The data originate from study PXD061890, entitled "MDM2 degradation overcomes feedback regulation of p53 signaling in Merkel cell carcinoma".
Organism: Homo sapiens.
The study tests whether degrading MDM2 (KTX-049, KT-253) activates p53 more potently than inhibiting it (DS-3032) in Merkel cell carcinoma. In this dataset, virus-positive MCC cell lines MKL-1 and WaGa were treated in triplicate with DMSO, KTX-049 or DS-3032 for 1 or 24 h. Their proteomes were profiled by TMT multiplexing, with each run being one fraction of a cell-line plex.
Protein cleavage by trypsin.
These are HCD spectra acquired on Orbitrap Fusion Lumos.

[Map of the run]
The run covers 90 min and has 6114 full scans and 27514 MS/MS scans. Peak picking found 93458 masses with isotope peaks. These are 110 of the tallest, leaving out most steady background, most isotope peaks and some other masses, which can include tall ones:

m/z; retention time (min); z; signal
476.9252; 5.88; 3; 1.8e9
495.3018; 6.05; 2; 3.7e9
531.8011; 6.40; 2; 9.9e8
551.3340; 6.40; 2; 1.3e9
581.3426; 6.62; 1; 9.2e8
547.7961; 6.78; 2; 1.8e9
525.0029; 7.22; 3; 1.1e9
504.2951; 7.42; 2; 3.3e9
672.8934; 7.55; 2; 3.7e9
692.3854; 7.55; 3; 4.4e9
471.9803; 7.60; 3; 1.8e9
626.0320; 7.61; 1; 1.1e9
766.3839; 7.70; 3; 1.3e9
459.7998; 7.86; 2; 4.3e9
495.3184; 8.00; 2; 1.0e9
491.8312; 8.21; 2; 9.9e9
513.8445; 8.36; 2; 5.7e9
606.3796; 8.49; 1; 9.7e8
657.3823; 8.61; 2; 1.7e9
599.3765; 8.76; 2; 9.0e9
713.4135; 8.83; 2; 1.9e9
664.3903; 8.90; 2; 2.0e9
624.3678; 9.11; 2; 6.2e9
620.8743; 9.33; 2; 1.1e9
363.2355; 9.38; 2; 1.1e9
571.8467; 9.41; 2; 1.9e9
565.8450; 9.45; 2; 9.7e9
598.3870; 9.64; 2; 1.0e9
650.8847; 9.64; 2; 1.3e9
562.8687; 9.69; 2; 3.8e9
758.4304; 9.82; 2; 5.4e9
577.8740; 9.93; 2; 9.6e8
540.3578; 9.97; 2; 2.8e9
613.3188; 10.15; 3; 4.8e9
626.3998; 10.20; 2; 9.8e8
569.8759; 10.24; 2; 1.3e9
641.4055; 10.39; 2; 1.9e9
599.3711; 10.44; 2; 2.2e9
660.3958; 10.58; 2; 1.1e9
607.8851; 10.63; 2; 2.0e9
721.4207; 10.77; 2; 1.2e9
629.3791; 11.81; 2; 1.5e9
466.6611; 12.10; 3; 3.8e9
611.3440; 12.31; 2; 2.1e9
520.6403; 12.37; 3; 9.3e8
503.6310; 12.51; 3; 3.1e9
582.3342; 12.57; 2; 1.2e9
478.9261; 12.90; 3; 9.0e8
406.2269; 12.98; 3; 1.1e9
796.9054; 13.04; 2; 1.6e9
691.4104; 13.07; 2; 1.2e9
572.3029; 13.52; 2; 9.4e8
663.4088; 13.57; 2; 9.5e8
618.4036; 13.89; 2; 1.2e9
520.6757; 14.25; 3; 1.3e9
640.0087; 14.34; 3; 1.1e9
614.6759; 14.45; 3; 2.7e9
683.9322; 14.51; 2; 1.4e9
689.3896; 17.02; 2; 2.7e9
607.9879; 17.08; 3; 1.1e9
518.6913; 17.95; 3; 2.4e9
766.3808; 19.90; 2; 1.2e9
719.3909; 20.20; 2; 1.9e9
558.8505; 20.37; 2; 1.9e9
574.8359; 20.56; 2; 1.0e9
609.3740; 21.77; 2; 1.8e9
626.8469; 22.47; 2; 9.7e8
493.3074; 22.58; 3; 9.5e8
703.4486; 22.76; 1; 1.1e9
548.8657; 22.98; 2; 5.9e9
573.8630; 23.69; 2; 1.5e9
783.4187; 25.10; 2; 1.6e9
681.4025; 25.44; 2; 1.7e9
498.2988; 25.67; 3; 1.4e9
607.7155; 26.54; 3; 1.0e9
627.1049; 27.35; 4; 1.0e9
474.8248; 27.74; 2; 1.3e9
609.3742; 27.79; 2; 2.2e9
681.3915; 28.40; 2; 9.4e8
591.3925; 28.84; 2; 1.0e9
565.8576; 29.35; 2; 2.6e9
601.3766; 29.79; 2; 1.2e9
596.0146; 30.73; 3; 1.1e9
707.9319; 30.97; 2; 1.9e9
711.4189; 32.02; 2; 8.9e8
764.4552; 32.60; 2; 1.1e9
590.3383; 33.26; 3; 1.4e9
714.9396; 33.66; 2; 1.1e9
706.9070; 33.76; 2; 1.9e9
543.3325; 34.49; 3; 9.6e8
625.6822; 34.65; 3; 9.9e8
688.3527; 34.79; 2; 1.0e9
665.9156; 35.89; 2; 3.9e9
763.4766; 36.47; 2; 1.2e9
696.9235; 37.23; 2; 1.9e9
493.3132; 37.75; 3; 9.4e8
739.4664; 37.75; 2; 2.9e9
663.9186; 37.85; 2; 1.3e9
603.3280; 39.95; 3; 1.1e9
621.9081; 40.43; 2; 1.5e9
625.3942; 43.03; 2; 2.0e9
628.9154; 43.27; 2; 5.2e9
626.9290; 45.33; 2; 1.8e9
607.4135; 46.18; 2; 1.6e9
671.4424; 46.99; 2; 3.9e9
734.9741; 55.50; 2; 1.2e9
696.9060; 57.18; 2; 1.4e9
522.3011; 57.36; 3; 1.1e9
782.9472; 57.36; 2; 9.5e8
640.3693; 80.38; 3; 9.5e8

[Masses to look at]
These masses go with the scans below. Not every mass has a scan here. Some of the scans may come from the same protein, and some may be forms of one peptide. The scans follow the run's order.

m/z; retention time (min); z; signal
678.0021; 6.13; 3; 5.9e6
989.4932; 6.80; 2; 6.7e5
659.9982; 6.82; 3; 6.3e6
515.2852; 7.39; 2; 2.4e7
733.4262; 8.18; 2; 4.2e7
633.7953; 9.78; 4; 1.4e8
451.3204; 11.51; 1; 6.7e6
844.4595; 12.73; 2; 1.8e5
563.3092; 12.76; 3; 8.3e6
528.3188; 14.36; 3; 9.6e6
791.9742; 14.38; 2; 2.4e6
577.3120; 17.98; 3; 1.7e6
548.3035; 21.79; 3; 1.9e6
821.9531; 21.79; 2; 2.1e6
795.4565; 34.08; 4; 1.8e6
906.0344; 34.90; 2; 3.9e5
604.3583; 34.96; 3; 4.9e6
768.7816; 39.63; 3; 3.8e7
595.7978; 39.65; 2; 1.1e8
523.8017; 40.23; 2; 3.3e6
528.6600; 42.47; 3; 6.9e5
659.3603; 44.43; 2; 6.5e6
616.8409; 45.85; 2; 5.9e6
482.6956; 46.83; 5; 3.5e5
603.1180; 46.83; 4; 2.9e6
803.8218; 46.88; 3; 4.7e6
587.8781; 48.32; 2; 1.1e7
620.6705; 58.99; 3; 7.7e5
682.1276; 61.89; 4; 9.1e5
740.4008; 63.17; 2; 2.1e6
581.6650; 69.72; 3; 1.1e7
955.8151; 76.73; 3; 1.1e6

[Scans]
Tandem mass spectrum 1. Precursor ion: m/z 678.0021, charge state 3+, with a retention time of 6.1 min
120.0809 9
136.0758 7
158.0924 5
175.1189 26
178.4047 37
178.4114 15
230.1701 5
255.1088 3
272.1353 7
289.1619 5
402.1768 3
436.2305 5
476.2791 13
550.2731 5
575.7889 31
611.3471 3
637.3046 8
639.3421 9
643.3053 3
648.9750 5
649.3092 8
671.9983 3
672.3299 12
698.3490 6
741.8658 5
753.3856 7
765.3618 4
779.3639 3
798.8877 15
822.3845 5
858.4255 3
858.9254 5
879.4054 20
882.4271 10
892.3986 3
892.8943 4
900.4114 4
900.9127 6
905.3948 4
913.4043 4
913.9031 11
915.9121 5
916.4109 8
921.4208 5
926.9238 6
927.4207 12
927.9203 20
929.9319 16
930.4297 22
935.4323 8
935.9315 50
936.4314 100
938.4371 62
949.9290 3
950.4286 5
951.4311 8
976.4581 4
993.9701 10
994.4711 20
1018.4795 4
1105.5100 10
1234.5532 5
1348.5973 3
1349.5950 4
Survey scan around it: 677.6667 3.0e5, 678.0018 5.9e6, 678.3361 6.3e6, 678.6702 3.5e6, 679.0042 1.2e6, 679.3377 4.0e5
Candidate: [+304.2071]-GNYNESR[+28.0313]GGQSNFNR
Probability correct: 80%
Protein: Protein virilizer homolog (VIRMA, Q69YN4), if the peptide is right
Fragment annotation:
120.0809	immonium F
136.0758	immonium Y
158.0924	y1-NH3+
175.1189	y1+
272.1353	y2-NH3+
289.1619	y2+
436.2305	y3+
476.2791	b2+
550.2731	y4+
575.7889	y10++
611.3471	a3+
637.3046	y5+
639.3421	b3+
671.9983	precursor-H2O+++
672.3299	precursor-NH3+++
698.3490	b10++
741.8658	b11++
753.3856	b4+
765.3618	y6+
798.8877	b12++
822.3845	y7+
879.4054	y8+
882.4271	b5+

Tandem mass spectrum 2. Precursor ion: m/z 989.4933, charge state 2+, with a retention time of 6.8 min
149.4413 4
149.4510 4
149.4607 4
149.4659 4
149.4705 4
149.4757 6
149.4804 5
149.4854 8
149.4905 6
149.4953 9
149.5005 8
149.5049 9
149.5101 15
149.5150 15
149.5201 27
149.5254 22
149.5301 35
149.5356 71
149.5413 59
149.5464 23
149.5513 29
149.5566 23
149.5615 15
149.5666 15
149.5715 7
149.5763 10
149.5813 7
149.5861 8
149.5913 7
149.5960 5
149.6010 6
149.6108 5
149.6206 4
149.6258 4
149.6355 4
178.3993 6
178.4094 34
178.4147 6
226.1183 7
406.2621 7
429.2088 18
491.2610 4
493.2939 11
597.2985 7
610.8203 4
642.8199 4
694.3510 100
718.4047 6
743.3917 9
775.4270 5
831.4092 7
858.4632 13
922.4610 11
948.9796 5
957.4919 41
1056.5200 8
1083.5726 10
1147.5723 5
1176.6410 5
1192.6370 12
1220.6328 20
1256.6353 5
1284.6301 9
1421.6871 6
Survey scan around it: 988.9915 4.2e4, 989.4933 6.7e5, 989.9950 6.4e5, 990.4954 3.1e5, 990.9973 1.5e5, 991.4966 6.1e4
Candidate: [+304.2071]-TSPQGM[+15.9949]PQHPPAPQGQ
Probability correct: 99%
Protein: Far upstream element-binding protein 1 (FUBP1, Q96AE4)
Fragment annotation:
406.2621	b1+
429.2088	y4+
491.2610	internal PPAPQ
493.2939	b2+
597.2985	y6+
642.8199	b9++
694.3510	y7+
718.4047	b4+
775.4270	b5+
831.4092	y8+
858.4632	b6-CH4SO+
922.4610	b6+
957.4919	precursor-CH4SO++
1056.5200	y10+
1083.5726	b8-CH4SO+
1147.5723	b8+
1220.6328	b9-CH4SO+
1256.6353	a9+
1284.6301	b9+
1421.6871	y14-CH4SO+

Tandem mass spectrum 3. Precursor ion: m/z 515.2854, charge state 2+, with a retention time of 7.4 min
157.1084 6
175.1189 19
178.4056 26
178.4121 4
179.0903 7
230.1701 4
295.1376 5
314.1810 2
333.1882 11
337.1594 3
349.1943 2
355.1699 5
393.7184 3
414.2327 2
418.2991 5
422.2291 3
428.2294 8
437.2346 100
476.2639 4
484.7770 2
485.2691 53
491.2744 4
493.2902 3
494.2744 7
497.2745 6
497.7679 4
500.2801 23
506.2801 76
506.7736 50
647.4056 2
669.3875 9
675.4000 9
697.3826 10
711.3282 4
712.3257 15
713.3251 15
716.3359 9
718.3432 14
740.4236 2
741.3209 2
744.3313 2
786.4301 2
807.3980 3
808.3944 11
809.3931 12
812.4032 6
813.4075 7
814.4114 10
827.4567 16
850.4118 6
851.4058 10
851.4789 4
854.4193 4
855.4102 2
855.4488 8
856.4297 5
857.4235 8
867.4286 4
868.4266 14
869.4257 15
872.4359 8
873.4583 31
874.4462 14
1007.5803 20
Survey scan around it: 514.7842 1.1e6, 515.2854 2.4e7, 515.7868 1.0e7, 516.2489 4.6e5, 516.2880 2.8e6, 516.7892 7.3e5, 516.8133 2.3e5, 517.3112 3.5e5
Candidate: not identified

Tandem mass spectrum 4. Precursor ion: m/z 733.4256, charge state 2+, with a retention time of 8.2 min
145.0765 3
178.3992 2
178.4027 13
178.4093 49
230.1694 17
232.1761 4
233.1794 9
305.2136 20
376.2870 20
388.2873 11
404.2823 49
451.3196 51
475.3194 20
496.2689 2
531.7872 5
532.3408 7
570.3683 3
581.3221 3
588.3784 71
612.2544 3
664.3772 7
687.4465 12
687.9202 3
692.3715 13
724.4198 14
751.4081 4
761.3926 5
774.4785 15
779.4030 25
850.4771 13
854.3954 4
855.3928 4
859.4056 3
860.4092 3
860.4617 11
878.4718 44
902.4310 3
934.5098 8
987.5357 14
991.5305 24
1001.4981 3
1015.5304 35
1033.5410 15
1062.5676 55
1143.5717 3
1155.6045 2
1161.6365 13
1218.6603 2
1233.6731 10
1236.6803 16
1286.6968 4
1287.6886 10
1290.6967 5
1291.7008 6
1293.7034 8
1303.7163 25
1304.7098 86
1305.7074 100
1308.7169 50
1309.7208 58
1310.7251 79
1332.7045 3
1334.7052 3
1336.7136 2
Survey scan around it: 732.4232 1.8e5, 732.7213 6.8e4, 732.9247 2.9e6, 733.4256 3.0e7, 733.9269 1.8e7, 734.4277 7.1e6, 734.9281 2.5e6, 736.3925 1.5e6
Candidate: [+304.2071]-VAGC[+57.0215]SVHK[+304.2071]
Probability correct: 99%
Protein: RNA-binding protein Raly (RALY, Q9UKM9)
Fragment annotation:
305.2136	cleaved tag
376.2870	a1+
404.2823	b1+
451.3196	y1+
475.3194	b2+
496.2689	y6++
531.7872	y7++
532.3408	b3+
570.3683	y2-H2O+
588.3784	y2+
664.3772	a4+
687.4465	y3+
692.3715	b4+
724.4198	precursor-H2O++
751.4081	a5+
761.3926	b5-H2O+
774.4785	y4+
779.4030	b5+
850.4771	a6+
860.4617	b6-H2O+
878.4718	b6+
934.5098	y5+
987.5357	a7+
991.5305	y6+
1015.5304	b7+
1062.5676	y7+

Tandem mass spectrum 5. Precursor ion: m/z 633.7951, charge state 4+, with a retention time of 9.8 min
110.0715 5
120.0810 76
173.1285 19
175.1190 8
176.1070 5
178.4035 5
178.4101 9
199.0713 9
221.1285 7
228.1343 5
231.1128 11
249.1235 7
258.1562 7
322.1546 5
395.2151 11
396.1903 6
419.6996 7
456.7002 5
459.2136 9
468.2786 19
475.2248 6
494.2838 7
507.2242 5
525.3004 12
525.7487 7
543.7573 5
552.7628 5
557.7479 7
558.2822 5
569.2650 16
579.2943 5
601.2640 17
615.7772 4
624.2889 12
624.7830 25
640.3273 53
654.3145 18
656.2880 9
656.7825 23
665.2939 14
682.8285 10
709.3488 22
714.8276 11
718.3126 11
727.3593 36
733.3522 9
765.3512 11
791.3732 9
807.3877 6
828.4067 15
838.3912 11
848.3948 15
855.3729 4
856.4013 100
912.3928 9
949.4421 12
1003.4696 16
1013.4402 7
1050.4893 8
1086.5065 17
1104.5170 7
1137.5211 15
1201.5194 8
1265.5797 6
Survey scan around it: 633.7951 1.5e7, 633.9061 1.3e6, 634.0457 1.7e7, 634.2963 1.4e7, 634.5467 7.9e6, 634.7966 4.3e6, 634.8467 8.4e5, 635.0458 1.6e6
Candidate: [+304.2071]-YGDSEFTVQSTTGHC[+57.0215]VHM[+15.9949]R
Probability correct: 99%
Protein: Heterogeneous nuclear ribonucleoprotein F (HNRNPF, P52597)
Fragment annotation:
110.0715	immonium H
120.0810	immonium F
175.1190	y1+
221.1285	internal FT-CO
228.1343	internal VQ
231.1128	internal FT-H2O
249.1235	internal FT
258.1562	y2-CH4SO+
322.1546	y2+
395.2151	y3-CH4SO+
456.7002	y7++
459.2136	y3+
468.2786	b1+
475.2248	y8-CH4SO++
494.2838	y4-CH4SO+
507.2242	y8++
525.3004	b2+
525.7487	y9-CH4SO++
557.7479	y9++
558.2822	y4+
569.2650	y10-CH4SO++
601.2640	y10++
640.3273	b3+
654.3145	y5-CH4SO+
656.2880	y11-H2O++
656.7825	y11-NH3++
665.2939	y11++
682.8285	y12-CH4SO++
709.3488	b4-H2O+
714.8276	y12++
718.3126	y5+
727.3593	b4+
733.3522	y13-CH4SO++
765.3512	y13++
791.3732	y6-CH4SO+
828.4067	a5+
838.3912	b5-H2O+
848.3948	y7-CH4SO+
855.3729	y6+
856.4013	b5+
912.3928	y7+
949.4421	y8-CH4SO+
1003.4696	b6+
1013.4402	y8+
1050.4893	y9-CH4SO+
1086.5065	b7-H2O+
1104.5170	b7+
1137.5211	y10-CH4SO+
1201.5194	y10+
1265.5797	y11-CH4SO+

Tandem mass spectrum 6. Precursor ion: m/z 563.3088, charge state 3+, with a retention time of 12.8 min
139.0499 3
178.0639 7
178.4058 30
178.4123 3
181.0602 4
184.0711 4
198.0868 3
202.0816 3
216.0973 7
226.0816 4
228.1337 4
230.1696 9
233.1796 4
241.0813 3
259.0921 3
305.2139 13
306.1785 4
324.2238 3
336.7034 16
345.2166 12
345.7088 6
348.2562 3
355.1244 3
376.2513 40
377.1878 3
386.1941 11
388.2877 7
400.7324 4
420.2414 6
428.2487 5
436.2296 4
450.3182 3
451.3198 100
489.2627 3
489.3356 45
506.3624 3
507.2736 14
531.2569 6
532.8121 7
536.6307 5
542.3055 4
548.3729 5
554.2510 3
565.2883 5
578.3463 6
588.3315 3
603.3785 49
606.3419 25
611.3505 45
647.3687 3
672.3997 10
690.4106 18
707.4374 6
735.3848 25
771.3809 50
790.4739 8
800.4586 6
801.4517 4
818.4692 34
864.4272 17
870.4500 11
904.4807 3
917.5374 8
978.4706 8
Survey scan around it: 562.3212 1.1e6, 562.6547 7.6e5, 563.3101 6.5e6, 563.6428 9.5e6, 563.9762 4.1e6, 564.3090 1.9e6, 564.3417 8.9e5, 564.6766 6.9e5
Candidate: [+304.2071]-ALNSQVC[+57.0215]C[+57.0215]K[+304.2071]
Probability correct: 99%
Protein: Host cell factor 2 (HCFC2, Q9Y5Z7)
Fragment annotation:
184.0711	internal NS-H2O
198.0868	internal SQ-H2O
202.0816	internal NS
216.0973	internal SQ
228.1337	internal LN
305.2139	cleaved tag
306.1785	y2++
348.2562	a1+
376.2513	b1+
386.1941	y3++
451.3198	y1+
489.3356	b2+
603.3785	b3+
611.3505	y2+
672.3997	b4-H2O+
690.4106	b4+
771.3809	y3+
790.4739	a5+
800.4586	b5-H2O+
818.4692	b5+
870.4500	y4+
917.5374	b6+

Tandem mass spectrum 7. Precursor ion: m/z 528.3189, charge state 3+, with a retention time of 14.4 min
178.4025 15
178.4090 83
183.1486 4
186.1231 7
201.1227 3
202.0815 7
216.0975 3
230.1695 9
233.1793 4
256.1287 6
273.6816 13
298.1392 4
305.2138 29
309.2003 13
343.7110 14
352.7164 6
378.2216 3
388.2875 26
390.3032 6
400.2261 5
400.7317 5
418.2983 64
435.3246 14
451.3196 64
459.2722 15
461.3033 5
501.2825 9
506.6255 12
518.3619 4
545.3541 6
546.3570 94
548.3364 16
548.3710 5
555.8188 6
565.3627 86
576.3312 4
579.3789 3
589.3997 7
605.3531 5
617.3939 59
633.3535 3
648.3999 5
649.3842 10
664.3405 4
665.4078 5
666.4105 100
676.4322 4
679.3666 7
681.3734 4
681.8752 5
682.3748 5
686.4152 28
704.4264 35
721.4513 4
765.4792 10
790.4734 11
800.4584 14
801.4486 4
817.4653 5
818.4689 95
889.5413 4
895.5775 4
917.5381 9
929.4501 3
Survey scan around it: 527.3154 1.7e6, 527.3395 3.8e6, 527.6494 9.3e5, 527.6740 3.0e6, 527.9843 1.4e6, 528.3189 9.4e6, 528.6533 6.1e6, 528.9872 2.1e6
Candidate: [+304.2071]-LQASNVTNK[+304.2071]
Probability correct: 99%
Protein: RNA-binding protein Raly (RALY, Q9UKM9)
Fragment annotation:
201.1227	internal VT
202.0815	internal SN
216.0975	internal TN
305.2138	cleaved tag
390.3032	a1+
418.2983	b1+
451.3196	y1+
518.3619	a2+
546.3570	b2+
548.3364	y2-NH3+
565.3627	y2+
589.3997	a3+
617.3939	b3+
648.3999	y3-H2O+
649.3842	y3-NH3+
666.4105	y3+
676.4322	a4+
686.4152	b4-H2O+
704.4264	b4+
765.4792	y4+
790.4734	a5+
800.4584	b5-H2O+
801.4486	b5-NH3+
818.4689	b5+
889.5413	a6+
917.5381	b6+

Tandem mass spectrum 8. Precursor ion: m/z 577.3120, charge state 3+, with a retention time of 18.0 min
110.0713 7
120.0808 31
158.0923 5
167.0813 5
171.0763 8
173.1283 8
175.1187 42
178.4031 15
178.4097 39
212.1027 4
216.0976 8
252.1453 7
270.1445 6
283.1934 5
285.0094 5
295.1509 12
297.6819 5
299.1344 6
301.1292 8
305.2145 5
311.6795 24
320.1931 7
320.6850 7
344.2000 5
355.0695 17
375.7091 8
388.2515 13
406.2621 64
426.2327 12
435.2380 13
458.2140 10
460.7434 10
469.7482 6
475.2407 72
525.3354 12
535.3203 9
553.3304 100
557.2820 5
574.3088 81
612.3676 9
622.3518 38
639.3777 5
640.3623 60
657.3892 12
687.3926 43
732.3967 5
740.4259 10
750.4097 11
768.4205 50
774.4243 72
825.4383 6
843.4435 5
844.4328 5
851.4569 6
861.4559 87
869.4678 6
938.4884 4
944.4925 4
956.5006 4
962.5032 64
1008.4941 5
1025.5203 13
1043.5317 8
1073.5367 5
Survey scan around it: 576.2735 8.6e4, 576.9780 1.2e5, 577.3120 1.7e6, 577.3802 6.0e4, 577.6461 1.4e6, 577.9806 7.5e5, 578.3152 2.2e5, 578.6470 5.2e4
Candidate: [+304.2071]-TFSQTSSLVYHR
Probability correct: 99%
Protein: Zinc finger protein 845 (ZNF845, Q96IR2)
Fragment annotation:
110.0713	immonium H
120.0808	immonium F
158.0923	y1-NH3+
175.1187	y1+
216.0976	internal SQ
295.1509	y2-NH3+
301.1292	internal YH
305.2145	cleaved tag
344.2000	y5++
406.2621	b1+
458.2140	y3-NH3+
475.2407	y3+
525.3354	a2+
535.3203	b2-H2O+
553.3304	b2+
557.2820	y4-NH3+
574.3088	y4+
612.3676	a3+
622.3518	b3-H2O+
640.3623	b3+
687.3926	y5+
740.4259	a4+
750.4097	b4-H2O+
768.4205	b4+
774.4243	y6+
843.4435	y7-H2O+
844.4328	y7-NH3+
851.4569	b5-H2O+
861.4559	y7+
869.4678	b5+
938.4884	b6-H2O+
944.4925	y8-H2O+
956.5006	b6+
962.5032	y8+
1025.5203	b7-H2O+
1043.5317	b7+
1073.5367	y9-NH3+

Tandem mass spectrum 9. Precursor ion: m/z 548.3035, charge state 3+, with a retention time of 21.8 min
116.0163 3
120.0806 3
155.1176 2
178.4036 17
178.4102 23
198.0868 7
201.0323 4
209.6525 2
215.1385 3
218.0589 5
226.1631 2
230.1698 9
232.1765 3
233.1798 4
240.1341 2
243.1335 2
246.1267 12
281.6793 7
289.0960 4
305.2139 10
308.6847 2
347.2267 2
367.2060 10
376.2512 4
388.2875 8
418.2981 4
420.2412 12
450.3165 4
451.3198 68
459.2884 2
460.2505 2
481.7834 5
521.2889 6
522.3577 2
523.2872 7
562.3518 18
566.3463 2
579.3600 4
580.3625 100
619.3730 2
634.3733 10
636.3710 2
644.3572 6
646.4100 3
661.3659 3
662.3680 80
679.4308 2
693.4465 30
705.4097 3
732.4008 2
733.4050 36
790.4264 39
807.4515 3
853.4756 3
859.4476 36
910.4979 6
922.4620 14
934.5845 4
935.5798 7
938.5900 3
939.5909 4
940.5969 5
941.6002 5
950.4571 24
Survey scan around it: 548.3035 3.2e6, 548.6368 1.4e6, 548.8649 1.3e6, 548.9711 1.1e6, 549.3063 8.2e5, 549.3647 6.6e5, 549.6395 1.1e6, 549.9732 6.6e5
Candidate: [+304.2071]-DEIAGC[+57.0215]IEK[+304.2071]
Probability correct: 99%
Protein: 26S proteasome non-ATPase regulatory subunit 8 (PSMD8, P48556)
Fragment annotation:
215.1385	internal EI-CO
218.0589	internal GC[+57.0215]
226.1631	y1++
243.1335	internal EI
281.6793	y2-H2O++
289.0960	internal AGC[+57.0215]
305.2139	cleaved tag
347.2267	y3++
420.2412	b1+
451.3198	y1+
521.2889	a2+
562.3518	y2-H2O+
580.3625	y2+
634.3733	a3+
644.3572	b3-H2O+
662.3680	b3+
693.4465	y3+
705.4097	a4+
733.4050	b4+
790.4264	b5+
853.4756	y4+
910.4979	y5+
922.4620	a6+
950.4571	b6+

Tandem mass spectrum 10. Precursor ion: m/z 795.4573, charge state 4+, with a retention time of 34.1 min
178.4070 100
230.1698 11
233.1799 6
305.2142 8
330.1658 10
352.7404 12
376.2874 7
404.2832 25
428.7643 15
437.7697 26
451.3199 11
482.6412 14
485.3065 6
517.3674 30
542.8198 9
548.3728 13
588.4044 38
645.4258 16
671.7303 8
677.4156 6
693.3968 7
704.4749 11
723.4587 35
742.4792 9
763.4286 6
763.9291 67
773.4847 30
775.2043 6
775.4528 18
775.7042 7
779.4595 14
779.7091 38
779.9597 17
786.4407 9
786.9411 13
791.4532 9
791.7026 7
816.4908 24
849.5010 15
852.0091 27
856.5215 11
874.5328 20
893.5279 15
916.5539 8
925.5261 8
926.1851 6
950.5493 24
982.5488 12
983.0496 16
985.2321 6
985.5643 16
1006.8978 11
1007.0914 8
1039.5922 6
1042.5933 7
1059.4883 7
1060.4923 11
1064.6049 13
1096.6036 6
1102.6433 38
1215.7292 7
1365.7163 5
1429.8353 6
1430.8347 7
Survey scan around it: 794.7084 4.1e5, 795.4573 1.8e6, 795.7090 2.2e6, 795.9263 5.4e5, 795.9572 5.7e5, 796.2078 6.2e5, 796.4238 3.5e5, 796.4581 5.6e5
Candidate: [+304.2071]-VLAGQTLDINM[+15.9949]AGEPK[+304.2071]PDRPK[+304.2071]
Probability correct: 99%
Protein: RNA-binding protein Raly (RALY, Q9UKM9)
Fragment annotation:
305.2142	cleaved tag
330.1658	internal TLD
352.7404	y3++
376.2874	a1+
404.2832	b1+
451.3199	y1+
482.6412	y7+++
517.3674	b2+
548.3728	y2+
588.4044	b3+
645.4258	b4+
704.4749	y3+
723.4587	y7++
773.4847	b5+
779.4595	y8-NH3++
779.9597	y8-NH3++ iso1
816.4908	y9++
852.0091	y10++
856.5215	b6-H2O+
874.5328	b6+
893.5279	y11-CH4SO++
916.5539	y5+
925.5261	y11++
950.5493	y12-CH4SO++
982.5488	y12++
983.0496	y12++ iso1
1064.6049	y14-CH4SO++
1096.6036	y14++
1102.6433	b8+
1215.7292	b9+

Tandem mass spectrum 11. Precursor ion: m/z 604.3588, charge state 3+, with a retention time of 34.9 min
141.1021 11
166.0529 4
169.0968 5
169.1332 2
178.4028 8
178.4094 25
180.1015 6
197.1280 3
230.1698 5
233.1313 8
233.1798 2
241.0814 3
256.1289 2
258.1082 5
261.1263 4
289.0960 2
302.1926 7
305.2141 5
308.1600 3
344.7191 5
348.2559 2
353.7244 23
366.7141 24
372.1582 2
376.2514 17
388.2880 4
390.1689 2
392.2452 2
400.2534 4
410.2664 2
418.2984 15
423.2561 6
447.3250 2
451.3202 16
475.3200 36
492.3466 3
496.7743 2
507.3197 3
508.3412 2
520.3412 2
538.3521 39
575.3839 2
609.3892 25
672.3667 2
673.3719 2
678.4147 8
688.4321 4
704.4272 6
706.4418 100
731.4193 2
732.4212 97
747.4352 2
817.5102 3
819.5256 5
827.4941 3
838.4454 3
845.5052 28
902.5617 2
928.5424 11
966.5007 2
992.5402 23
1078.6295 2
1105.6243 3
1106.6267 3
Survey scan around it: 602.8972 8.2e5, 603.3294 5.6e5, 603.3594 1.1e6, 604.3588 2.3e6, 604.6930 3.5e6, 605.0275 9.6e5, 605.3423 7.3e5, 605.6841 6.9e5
Candidate: [+304.2071]-AVQEIM[+15.9949]IPASK[+304.2071]
Probability correct: 99%
Protein: Far upstream element-binding protein 1 (FUBP1, Q96AE4)
Fragment annotation:
141.1021	internal PA-CO
169.0968	internal PA
233.1313	internal IM[+15.9949]-CO
256.1289	internal PAS
258.1082	internal QE
261.1263	internal IM[+15.9949]
305.2141	cleaved tag
344.7191	y4-H2O++
348.2559	a1+
353.7244	y4++
372.1582	internal EIM[+15.9949]-H2O
376.2514	b1+
390.1689	internal EIM[+15.9949]
410.2664	y5++
447.3250	a2+
451.3202	y1+
475.3200	b2+
520.3412	y2-H2O+
538.3521	y2+
575.3839	a3+
609.3892	y3+
688.4321	y4-H2O+
704.4272	a4+
706.4418	y4+
732.4212	b4+
817.5102	a5+
819.5256	y5+
827.4941	b5-H2O+
845.5052	b5+
902.5617	y6-CH4SO+
928.5424	b6-CH4SO+
992.5402	b6+
1105.6243	b7+
1106.6267	b7+ iso1

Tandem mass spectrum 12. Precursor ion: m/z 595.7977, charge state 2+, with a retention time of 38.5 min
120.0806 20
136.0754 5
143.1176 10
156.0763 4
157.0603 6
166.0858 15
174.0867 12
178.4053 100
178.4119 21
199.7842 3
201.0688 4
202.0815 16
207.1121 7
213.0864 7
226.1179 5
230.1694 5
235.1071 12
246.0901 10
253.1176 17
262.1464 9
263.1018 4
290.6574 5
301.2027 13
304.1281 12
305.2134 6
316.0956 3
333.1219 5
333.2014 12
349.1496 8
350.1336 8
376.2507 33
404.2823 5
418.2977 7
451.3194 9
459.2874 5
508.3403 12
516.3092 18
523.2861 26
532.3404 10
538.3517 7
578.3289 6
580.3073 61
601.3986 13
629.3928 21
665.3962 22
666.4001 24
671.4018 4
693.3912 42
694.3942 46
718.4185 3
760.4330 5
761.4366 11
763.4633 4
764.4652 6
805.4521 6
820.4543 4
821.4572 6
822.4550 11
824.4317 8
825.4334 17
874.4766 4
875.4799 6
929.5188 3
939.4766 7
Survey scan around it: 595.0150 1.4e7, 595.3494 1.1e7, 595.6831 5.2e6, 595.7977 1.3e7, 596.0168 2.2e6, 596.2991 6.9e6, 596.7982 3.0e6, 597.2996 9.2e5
Candidate: [+304.2071]-AM[+15.9949]GIMNSF
Probability correct: 99%
Protein: Histone H2B type 1-M (H2BC14, Q99879) (or a close relative)
Fragment annotation:
120.0806	immonium F
166.0858	y1+
235.1071	y2-H2O+
253.1176	y2+
305.2134	cleaved tag
333.1219	internal MNS
349.1496	y3-H2O+
350.1336	y3-NH3+
376.2507	b1+
459.2874	b2-CH4SO+
516.3092	b3-CH4SO+
523.2861	b2+
580.3073	b3+
629.3928	b4-CH4SO+
665.3962	a4+
693.3912	b4+
760.4330	b5-CH4SO+
824.4317	b5+
874.4766	b6-CH4SO+

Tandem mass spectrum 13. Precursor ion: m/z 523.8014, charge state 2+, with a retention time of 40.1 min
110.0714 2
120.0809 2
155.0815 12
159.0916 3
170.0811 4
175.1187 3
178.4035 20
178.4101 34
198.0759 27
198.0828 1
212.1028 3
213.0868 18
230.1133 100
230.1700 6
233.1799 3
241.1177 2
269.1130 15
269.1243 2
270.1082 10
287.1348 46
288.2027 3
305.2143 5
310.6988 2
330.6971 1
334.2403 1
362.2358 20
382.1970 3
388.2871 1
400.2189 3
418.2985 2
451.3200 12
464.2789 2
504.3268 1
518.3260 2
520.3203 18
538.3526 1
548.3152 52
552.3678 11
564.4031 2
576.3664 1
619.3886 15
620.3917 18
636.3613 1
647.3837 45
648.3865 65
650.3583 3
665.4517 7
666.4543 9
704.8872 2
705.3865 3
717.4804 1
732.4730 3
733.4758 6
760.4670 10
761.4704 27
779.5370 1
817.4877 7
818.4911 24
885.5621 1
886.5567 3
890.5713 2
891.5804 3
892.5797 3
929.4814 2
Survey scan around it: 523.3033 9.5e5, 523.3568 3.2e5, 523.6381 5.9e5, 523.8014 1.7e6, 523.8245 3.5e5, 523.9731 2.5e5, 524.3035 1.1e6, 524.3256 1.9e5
Candidate: [+304.2071]-GWVLGPN
Probability correct: 95%
Protein: 26S proteasome non-ATPase regulatory subunit 8 (PSMD8, P48556)
Fragment annotation:
155.0815	internal GP
159.0916	immonium W
212.1028	y2-H2O+
213.0868	y2-NH3+
230.1133	y2+
269.1243	y3-H2O+
270.1082	y3-NH3+
287.1348	y3+
305.2143	cleaved tag
334.2403	a1+
362.2358	b1+
400.2189	y4+
520.3203	a2+
548.3152	b2+
619.3886	a3+
647.3837	b3+
732.4730	a4+
760.4670	b4+
817.4877	b5+

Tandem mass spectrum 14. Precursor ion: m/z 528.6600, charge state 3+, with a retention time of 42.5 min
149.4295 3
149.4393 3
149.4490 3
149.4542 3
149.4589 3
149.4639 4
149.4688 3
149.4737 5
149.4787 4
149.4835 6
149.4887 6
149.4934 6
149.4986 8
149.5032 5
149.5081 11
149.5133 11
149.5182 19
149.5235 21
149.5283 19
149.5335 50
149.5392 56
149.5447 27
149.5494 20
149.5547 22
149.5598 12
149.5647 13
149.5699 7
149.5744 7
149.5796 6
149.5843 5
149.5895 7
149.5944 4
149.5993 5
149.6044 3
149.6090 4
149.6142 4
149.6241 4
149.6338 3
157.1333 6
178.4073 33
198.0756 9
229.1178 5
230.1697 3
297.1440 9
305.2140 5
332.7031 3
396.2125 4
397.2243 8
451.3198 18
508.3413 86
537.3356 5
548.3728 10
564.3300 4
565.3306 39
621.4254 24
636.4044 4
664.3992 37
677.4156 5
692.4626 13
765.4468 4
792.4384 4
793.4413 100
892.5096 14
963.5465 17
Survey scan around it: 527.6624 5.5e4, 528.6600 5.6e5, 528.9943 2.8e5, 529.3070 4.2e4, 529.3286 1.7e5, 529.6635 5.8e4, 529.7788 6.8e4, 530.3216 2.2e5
Candidate: [+304.2071]-PYVEVAIGK[+304.2071]
Probability correct: 99%
Protein: NEDD4-binding protein 2-like 2 (N4BP2L2, Q92802)
Fragment annotation:
229.1178	internal VE
305.2140	cleaved tag
451.3198	y1+
508.3413	y2+
537.3356	a2+
565.3306	b2+
621.4254	y3+
636.4044	a3+
664.3992	b3+
692.4626	y4+
765.4468	a4+
793.4413	b4+
892.5096	b5+
963.5465	b6+

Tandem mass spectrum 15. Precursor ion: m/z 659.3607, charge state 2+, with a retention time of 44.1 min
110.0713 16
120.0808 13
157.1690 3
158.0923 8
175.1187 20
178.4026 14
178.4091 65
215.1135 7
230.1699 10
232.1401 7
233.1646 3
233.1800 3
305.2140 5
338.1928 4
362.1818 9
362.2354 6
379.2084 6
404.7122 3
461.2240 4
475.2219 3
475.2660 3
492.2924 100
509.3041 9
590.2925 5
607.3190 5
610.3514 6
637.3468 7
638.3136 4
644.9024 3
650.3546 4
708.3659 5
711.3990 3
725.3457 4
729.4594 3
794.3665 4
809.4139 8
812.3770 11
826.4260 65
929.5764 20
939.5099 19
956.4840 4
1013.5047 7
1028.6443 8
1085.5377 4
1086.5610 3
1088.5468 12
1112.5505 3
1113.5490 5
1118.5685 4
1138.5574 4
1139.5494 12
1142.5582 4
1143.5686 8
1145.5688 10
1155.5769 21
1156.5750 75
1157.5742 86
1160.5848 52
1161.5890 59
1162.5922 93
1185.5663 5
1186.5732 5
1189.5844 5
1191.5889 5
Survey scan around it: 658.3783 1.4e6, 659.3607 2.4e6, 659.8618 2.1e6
Candidate: [+304.2071]-GFTTDLFGR
Probability correct: 99%
Protein: Heterogeneous nuclear ribonucleoprotein F (HNRNPF, P52597)
Fragment annotation:
120.0808	immonium F
158.0923	y1-NH3+
175.1187	y1+
215.1135	y2-NH3+
232.1401	y2+
305.2140	cleaved tag
362.1818	y3-NH3+
362.2354	b1+
379.2084	y3+
475.2660	y4-NH3+
492.2924	y4+
509.3041	b2+
590.2925	y5-NH3+
607.3190	y5+
610.3514	b3+
650.3546	precursor-H2O++
708.3659	y6+
711.3990	b4+
809.4139	y7+
826.4260	b5+
939.5099	b6+
956.4840	y8+

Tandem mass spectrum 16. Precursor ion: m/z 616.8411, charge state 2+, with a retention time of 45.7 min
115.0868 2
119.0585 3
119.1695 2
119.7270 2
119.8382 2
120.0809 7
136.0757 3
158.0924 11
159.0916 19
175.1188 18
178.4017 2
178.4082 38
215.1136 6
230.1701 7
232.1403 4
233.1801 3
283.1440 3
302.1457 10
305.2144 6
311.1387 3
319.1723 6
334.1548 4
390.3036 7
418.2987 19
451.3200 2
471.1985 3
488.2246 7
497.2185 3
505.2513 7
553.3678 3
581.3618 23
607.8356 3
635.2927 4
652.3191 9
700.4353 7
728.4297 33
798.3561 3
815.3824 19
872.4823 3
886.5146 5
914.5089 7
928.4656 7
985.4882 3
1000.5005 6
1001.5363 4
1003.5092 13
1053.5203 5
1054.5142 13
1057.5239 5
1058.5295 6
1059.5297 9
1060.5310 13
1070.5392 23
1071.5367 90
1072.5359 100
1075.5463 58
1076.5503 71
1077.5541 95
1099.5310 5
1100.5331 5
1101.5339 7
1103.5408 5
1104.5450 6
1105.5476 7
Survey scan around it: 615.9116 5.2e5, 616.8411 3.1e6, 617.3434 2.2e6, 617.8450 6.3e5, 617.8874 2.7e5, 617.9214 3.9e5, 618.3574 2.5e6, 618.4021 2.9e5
Candidate: [+304.2071]-LYFWSGR
Probability correct: 99%
Protein: Host cell factor 2 (HCFC2, Q9Y5Z7)
Fragment annotation:
120.0809	immonium F
136.0757	immonium Y
158.0924	y1-NH3+
159.0916	immonium W
175.1188	y1+
215.1136	y2-NH3+
232.1403	y2+
302.1457	y3-NH3+
305.2144	cleaved tag
319.1723	y3+
390.3036	a1+
418.2987	b1+
488.2246	y4-NH3+
497.2185	internal YFW
505.2513	y4+
553.3678	a2+
581.3618	b2+
607.8356	precursor-H2O++
635.2927	y5-NH3+
652.3191	y5+
700.4353	a3+
728.4297	b3+
798.3561	y6-NH3+
815.3824	y6+
886.5146	a4+
914.5089	b4+
1001.5363	b5+

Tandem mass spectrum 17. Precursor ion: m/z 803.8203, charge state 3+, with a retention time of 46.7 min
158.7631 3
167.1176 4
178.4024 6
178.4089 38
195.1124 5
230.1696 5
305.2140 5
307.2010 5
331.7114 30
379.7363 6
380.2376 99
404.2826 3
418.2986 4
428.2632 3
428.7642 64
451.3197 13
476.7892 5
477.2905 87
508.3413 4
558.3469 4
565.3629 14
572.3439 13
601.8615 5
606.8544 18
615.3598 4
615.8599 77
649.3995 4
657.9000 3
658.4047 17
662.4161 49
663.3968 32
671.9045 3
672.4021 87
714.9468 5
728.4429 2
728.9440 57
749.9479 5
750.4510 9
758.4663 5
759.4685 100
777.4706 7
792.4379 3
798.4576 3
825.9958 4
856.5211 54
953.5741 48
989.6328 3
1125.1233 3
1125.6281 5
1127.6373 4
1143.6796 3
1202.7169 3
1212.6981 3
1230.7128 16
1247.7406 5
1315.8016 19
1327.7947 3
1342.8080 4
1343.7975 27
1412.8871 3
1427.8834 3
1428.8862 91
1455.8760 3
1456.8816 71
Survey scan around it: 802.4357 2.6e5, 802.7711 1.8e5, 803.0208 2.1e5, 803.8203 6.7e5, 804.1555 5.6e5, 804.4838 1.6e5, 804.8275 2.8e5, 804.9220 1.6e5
Candidate: [+304.2071]-VRPASTGGLSLLPPPPGGK[+304.2071]
Probability correct: 99%
Protein: Adaptin ear-binding coat-associated protein 2 (NECAP2, Q9NVZ3)
Fragment annotation:
167.1176	internal PP-CO
195.1124	internal PP
305.2140	cleaved tag
331.7114	y4++
380.2376	y5++
404.2826	b1+
428.7642	y6++
451.3197	y1+
477.2905	y7++
508.3413	y2+
565.3629	y3+
572.3439	b9++
606.8544	b10-H2O++
615.8599	b10++
662.4161	y4+
663.3968	b11-H2O++
672.4021	b11++
728.9440	b12++
759.4685	y5+
777.4706	b13++
825.9958	b14++
856.5211	y6+
953.5741	y7+
1143.6796	b9+
1202.7169	a10+
1212.6981	b10-H2O+
1230.7128	b10+
1315.8016	a11+
1343.7975	b11+
1428.8862	a12+
1456.8816	b12+

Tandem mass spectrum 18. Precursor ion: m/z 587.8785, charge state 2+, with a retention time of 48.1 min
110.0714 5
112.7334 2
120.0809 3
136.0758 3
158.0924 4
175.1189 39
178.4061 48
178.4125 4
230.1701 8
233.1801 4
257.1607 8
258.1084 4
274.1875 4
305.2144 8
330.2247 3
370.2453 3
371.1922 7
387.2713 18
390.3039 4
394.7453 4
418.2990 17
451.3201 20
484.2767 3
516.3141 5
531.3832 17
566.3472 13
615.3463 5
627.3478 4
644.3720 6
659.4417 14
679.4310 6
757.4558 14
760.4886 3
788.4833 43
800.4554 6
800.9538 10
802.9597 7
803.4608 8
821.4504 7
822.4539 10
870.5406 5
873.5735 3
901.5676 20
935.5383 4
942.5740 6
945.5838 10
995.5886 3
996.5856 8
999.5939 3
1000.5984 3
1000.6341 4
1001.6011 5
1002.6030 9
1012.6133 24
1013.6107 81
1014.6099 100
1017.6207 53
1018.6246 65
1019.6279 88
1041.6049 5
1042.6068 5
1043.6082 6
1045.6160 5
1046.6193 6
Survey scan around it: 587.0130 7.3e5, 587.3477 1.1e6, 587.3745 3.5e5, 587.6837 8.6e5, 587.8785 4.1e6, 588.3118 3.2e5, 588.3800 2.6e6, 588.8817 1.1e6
Candidate: [+304.2071]-LLQEIVR
Probability correct: 99%
Protein: Protein virilizer homolog (VIRMA, Q69YN4)
Fragment annotation:
158.0924	y1-NH3+
175.1189	y1+
257.1607	y2-NH3+
274.1875	y2+
305.2144	cleaved tag
370.2453	y3-NH3+
371.1922	internal LQE
387.2713	y3+
390.3039	a1+
418.2990	b1+
484.2767	internal LQEI
516.3141	y4+
531.3832	b2+
627.3478	y5-NH3+
644.3720	y5+
659.4417	b3+
757.4558	y6+
760.4886	a4+
788.4833	b4+
873.5735	a5+
901.5676	b5+
1000.6341	b6+

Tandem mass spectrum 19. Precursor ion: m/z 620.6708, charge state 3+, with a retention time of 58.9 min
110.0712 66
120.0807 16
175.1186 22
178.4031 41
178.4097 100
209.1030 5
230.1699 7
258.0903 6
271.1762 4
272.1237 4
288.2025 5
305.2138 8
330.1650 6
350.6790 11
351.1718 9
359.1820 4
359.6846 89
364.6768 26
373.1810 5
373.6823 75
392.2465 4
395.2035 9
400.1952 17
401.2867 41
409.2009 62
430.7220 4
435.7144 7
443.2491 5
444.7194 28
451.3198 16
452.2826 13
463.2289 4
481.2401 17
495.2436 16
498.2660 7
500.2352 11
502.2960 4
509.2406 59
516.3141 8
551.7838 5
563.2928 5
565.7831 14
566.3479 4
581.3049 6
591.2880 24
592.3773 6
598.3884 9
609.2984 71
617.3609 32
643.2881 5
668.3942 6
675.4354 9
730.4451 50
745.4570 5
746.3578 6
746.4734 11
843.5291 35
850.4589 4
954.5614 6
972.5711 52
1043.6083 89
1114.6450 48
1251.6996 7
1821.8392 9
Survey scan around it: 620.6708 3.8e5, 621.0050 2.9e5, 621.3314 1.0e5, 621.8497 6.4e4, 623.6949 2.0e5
Candidate: unidentified

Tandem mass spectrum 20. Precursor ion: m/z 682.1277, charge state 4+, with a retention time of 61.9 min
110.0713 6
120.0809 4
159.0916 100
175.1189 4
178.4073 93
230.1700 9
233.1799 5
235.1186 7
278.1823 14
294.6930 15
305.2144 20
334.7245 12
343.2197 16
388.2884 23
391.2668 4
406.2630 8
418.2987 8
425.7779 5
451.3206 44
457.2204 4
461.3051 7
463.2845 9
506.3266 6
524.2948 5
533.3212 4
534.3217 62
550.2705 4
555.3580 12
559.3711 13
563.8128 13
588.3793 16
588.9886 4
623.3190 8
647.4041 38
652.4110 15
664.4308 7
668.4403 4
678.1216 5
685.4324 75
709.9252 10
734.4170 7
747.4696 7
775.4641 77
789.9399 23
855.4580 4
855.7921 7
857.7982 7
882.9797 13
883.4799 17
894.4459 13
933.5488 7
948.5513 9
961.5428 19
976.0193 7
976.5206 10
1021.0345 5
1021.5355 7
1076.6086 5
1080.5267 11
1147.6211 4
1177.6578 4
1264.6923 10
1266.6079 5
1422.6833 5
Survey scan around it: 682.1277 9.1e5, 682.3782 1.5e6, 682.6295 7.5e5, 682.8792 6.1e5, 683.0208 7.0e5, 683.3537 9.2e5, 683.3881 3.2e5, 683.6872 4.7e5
Candidate: [+304.2071]-TGALQWWC[+57.0215]DWK[+304.2071]PHK[+304.2071]
Probability correct: 99%
Protein: Tectonin beta-propeller repeat-containing protein 1 (TECPR1, Q7Z6L1)
Fragment annotation:
110.0713	immonium H
159.0916	immonium W
235.1186	internal PH
294.6930	y2++
305.2144	cleaved tag
343.2197	y3++
406.2630	b1+
451.3206	y1+
463.2845	b2+
506.3266	a3+
534.3217	b3+
559.3711	y4++
588.3793	y2+
588.9886	y8+++
647.4041	b4+
652.4110	y5++
685.4324	y3+
709.9252	y6++
734.4170	internal DWK[+304.2071]
747.4696	a5+
775.4641	b5+
789.9399	y7++
882.9797	y8++
883.4799	y8++ iso1
894.4459	internal C[+57.0215]DWK[+304.2071]
933.5488	a6+
961.5428	b6+
976.0193	y9++
976.5206	y9++ iso1
1021.0345	b11++
1021.5355	b11++ iso1
1147.6211	b7+
1422.6833	b9+

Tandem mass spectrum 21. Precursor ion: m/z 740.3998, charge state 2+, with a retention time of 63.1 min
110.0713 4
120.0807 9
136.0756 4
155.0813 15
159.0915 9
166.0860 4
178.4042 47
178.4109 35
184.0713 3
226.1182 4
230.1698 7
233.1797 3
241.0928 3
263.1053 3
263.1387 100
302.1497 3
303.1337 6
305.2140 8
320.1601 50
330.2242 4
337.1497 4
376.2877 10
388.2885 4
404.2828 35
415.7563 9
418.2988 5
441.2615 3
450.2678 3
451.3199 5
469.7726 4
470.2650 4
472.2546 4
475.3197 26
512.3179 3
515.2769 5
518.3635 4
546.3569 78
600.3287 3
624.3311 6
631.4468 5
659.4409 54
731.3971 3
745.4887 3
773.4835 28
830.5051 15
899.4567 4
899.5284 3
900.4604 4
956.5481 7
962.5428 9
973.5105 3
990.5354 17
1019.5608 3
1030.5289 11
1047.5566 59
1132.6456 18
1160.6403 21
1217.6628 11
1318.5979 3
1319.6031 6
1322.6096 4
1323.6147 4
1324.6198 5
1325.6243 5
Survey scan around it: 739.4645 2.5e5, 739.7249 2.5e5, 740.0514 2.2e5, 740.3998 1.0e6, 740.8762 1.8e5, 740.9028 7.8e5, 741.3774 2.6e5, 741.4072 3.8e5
Candidate: [+304.2071]-VAAINGC[+57.0215]GIGPF
Probability correct: 99%
Protein: Host cell factor 2 (HCFC2, Q9Y5Z7)
Fragment annotation:
120.0807	immonium F
155.0813	internal GP
166.0860	y1+
263.1387	y2+
302.1497	y3-H2O+
305.2140	cleaved tag
320.1601	y3+
376.2877	a1+
404.2828	b1+
475.3197	b2+
518.3635	a3+
546.3569	b3+
631.4468	a4+
659.4409	b4+
731.3971	precursor-H2O++
745.4887	a5+
773.4835	b5+
830.5051	b6+
962.5428	a7+
973.5105	b7-NH3+
990.5354	b7+
1019.5608	a8+
1030.5289	b8-NH3+
1047.5566	b8+
1132.6456	a9+
1160.6403	b9+
1217.6628	b10+

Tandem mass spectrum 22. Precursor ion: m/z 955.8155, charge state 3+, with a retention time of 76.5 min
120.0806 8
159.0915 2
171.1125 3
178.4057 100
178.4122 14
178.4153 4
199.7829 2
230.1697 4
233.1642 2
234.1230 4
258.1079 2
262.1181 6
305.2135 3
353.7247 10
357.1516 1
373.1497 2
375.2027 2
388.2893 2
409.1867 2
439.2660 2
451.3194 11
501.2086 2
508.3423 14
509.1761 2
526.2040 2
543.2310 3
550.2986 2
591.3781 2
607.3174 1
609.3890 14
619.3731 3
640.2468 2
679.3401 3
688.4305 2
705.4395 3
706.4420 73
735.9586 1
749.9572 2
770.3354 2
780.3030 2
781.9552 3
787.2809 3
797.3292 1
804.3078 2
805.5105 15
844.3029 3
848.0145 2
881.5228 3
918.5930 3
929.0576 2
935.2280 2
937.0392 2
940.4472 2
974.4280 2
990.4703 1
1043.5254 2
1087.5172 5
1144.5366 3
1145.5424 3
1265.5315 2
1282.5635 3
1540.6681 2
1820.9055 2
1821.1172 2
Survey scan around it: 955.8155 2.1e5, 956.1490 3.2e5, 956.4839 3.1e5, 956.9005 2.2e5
Candidate: GQGNWNM[+15.9949]GPPGGLQEFNFIVPTGK[+304.2071]
Probability correct: 90%
Protein: Far upstream element-binding protein 1 (FUBP1, Q96AE4)
Fragment annotation:
120.0806	immonium F
159.0915	immonium W
171.1125	internal GL
234.1230	internal FN-CO
258.1079	internal QE
262.1181	internal FN
305.2135	cleaved tag
353.7247	y4++
357.1516	b4+
375.2027	internal NFI
409.1867	internal FNF
451.3194	y1+
508.3423	y2+
526.2040	b5-NH3+
543.2310	b5+
550.2986	internal PPGGLQ
591.3781	y3-H2O+
609.3890	y3+
640.2468	b6-NH3+
688.4305	y4-H2O+
706.4420	y4+
787.2809	b7-NH3+
797.3292	b8-CH4SO+
804.3078	b7+
805.5105	y5+
844.3029	b8-NH3+
918.5930	y6+
1265.5315	b13-NH3+
1282.5635	b13+

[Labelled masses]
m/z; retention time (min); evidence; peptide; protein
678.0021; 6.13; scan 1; [+304.2071]-GNYNESR[+28.0313]GGQSNFNR (uncertain); VIRMA, if the peptide is right
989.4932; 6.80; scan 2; [+304.2071]-TSPQGM[+15.9949]PQHPPAPQGQ; FUBP1
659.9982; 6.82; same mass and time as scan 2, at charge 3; [+304.2071]-TSPQGM[+15.9949]PQHPPAPQGQ; FUBP1
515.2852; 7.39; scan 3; unassigned; -
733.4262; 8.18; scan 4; [+304.2071]-VAGC[+57.0215]SVHK[+304.2071]; RALY
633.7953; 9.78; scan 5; [+304.2071]-YGDSEFTVQSTTGHC[+57.0215]VHM[+15.9949]R; HNRNPF
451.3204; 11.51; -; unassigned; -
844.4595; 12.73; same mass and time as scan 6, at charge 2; [+304.2071]-ALNSQVC[+57.0215]C[+57.0215]K[+304.2071]; HCFC2
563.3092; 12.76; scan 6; [+304.2071]-ALNSQVC[+57.0215]C[+57.0215]K[+304.2071]; HCFC2
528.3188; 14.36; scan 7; [+304.2071]-LQASNVTNK[+304.2071]; RALY
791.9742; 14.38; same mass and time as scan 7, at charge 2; [+304.2071]-LQASNVTNK[+304.2071]; RALY
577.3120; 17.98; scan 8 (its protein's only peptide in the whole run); [+304.2071]-TFSQTSSLVYHR; ZNF845 (rests on one peptide)
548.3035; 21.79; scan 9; [+304.2071]-DEIAGC[+57.0215]IEK[+304.2071]; PSMD8
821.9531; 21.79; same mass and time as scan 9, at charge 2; [+304.2071]-DEIAGC[+57.0215]IEK[+304.2071]; PSMD8
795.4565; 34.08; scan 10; [+304.2071]-VLAGQTLDINM[+15.9949]AGEPK[+304.2071]PDRPK[+304.2071]; RALY
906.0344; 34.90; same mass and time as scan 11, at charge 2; [+304.2071]-AVQEIM[+15.9949]IPASK[+304.2071]; FUBP1
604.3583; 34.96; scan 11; [+304.2071]-AVQEIM[+15.9949]IPASK[+304.2071]; FUBP1
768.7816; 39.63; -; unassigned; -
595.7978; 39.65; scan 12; [+304.2071]-AM[+15.9949]GIMNSF; H2BC14 (or a close relative)
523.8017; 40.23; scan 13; [+304.2071]-GWVLGPN; PSMD8
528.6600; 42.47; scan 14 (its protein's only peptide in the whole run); [+304.2071]-PYVEVAIGK[+304.2071]; N4BP2L2 (rests on one peptide)
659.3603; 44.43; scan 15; [+304.2071]-GFTTDLFGR; HNRNPF
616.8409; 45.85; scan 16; [+304.2071]-LYFWSGR; HCFC2
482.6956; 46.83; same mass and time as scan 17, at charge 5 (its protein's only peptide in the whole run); [+304.2071]-VRPASTGGLSLLPPPPGGK[+304.2071]; NECAP2 (rests on one peptide)
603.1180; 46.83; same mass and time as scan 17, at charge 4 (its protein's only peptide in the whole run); [+304.2071]-VRPASTGGLSLLPPPPGGK[+304.2071]; NECAP2 (rests on one peptide)
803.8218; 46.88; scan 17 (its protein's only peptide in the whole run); [+304.2071]-VRPASTGGLSLLPPPPGGK[+304.2071]; NECAP2 (rests on one peptide)
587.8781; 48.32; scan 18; [+304.2071]-LLQEIVR; VIRMA
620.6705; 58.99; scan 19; unassigned; -
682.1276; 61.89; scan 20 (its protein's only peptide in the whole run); [+304.2071]-TGALQWWC[+57.0215]DWK[+304.2071]PHK[+304.2071]; TECPR1 (rests on one peptide)
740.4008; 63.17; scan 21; [+304.2071]-VAAINGC[+57.0215]GIGPF; HCFC2
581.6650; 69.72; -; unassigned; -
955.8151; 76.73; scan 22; GQGNWNM[+15.9949]GPPGGLQEFNFIVPTGK[+304.2071]; FUBP1

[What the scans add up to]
- Scans 2, 11 and 22: 3 peptides of Far upstream element-binding protein 1 (FUBP1, Q96AE4). These scans cover residues 186-196, 364-387 and 629-644 of its 644 residues.
- Scans 4, 7 and 10: 3 peptides of RNA-binding protein Raly (RALY, Q9UKM9). These scans cover residues 5-13, 48-55 and 79-99 of its 306 residues.
- Scans 5 and 15: 2 peptides of Heterogeneous nuclear ribonucleoprotein F (HNRNPF, P52597). These scans cover residues 254-262 and 276-294 of its 415 residues.
- Scans 6, 16 and 21: 3 peptides of Host cell factor 2 (HCFC2, Q9Y5Z7). These scans cover residues 327-333, 339-347 and 653-664 of its 792 residues.
- Scans 9 and 13: 2 peptides of 26S proteasome non-ATPase regulatory subunit 8 (PSMD8, P48556). These scans cover residues 269-277 and 307-313 of its 350 residues.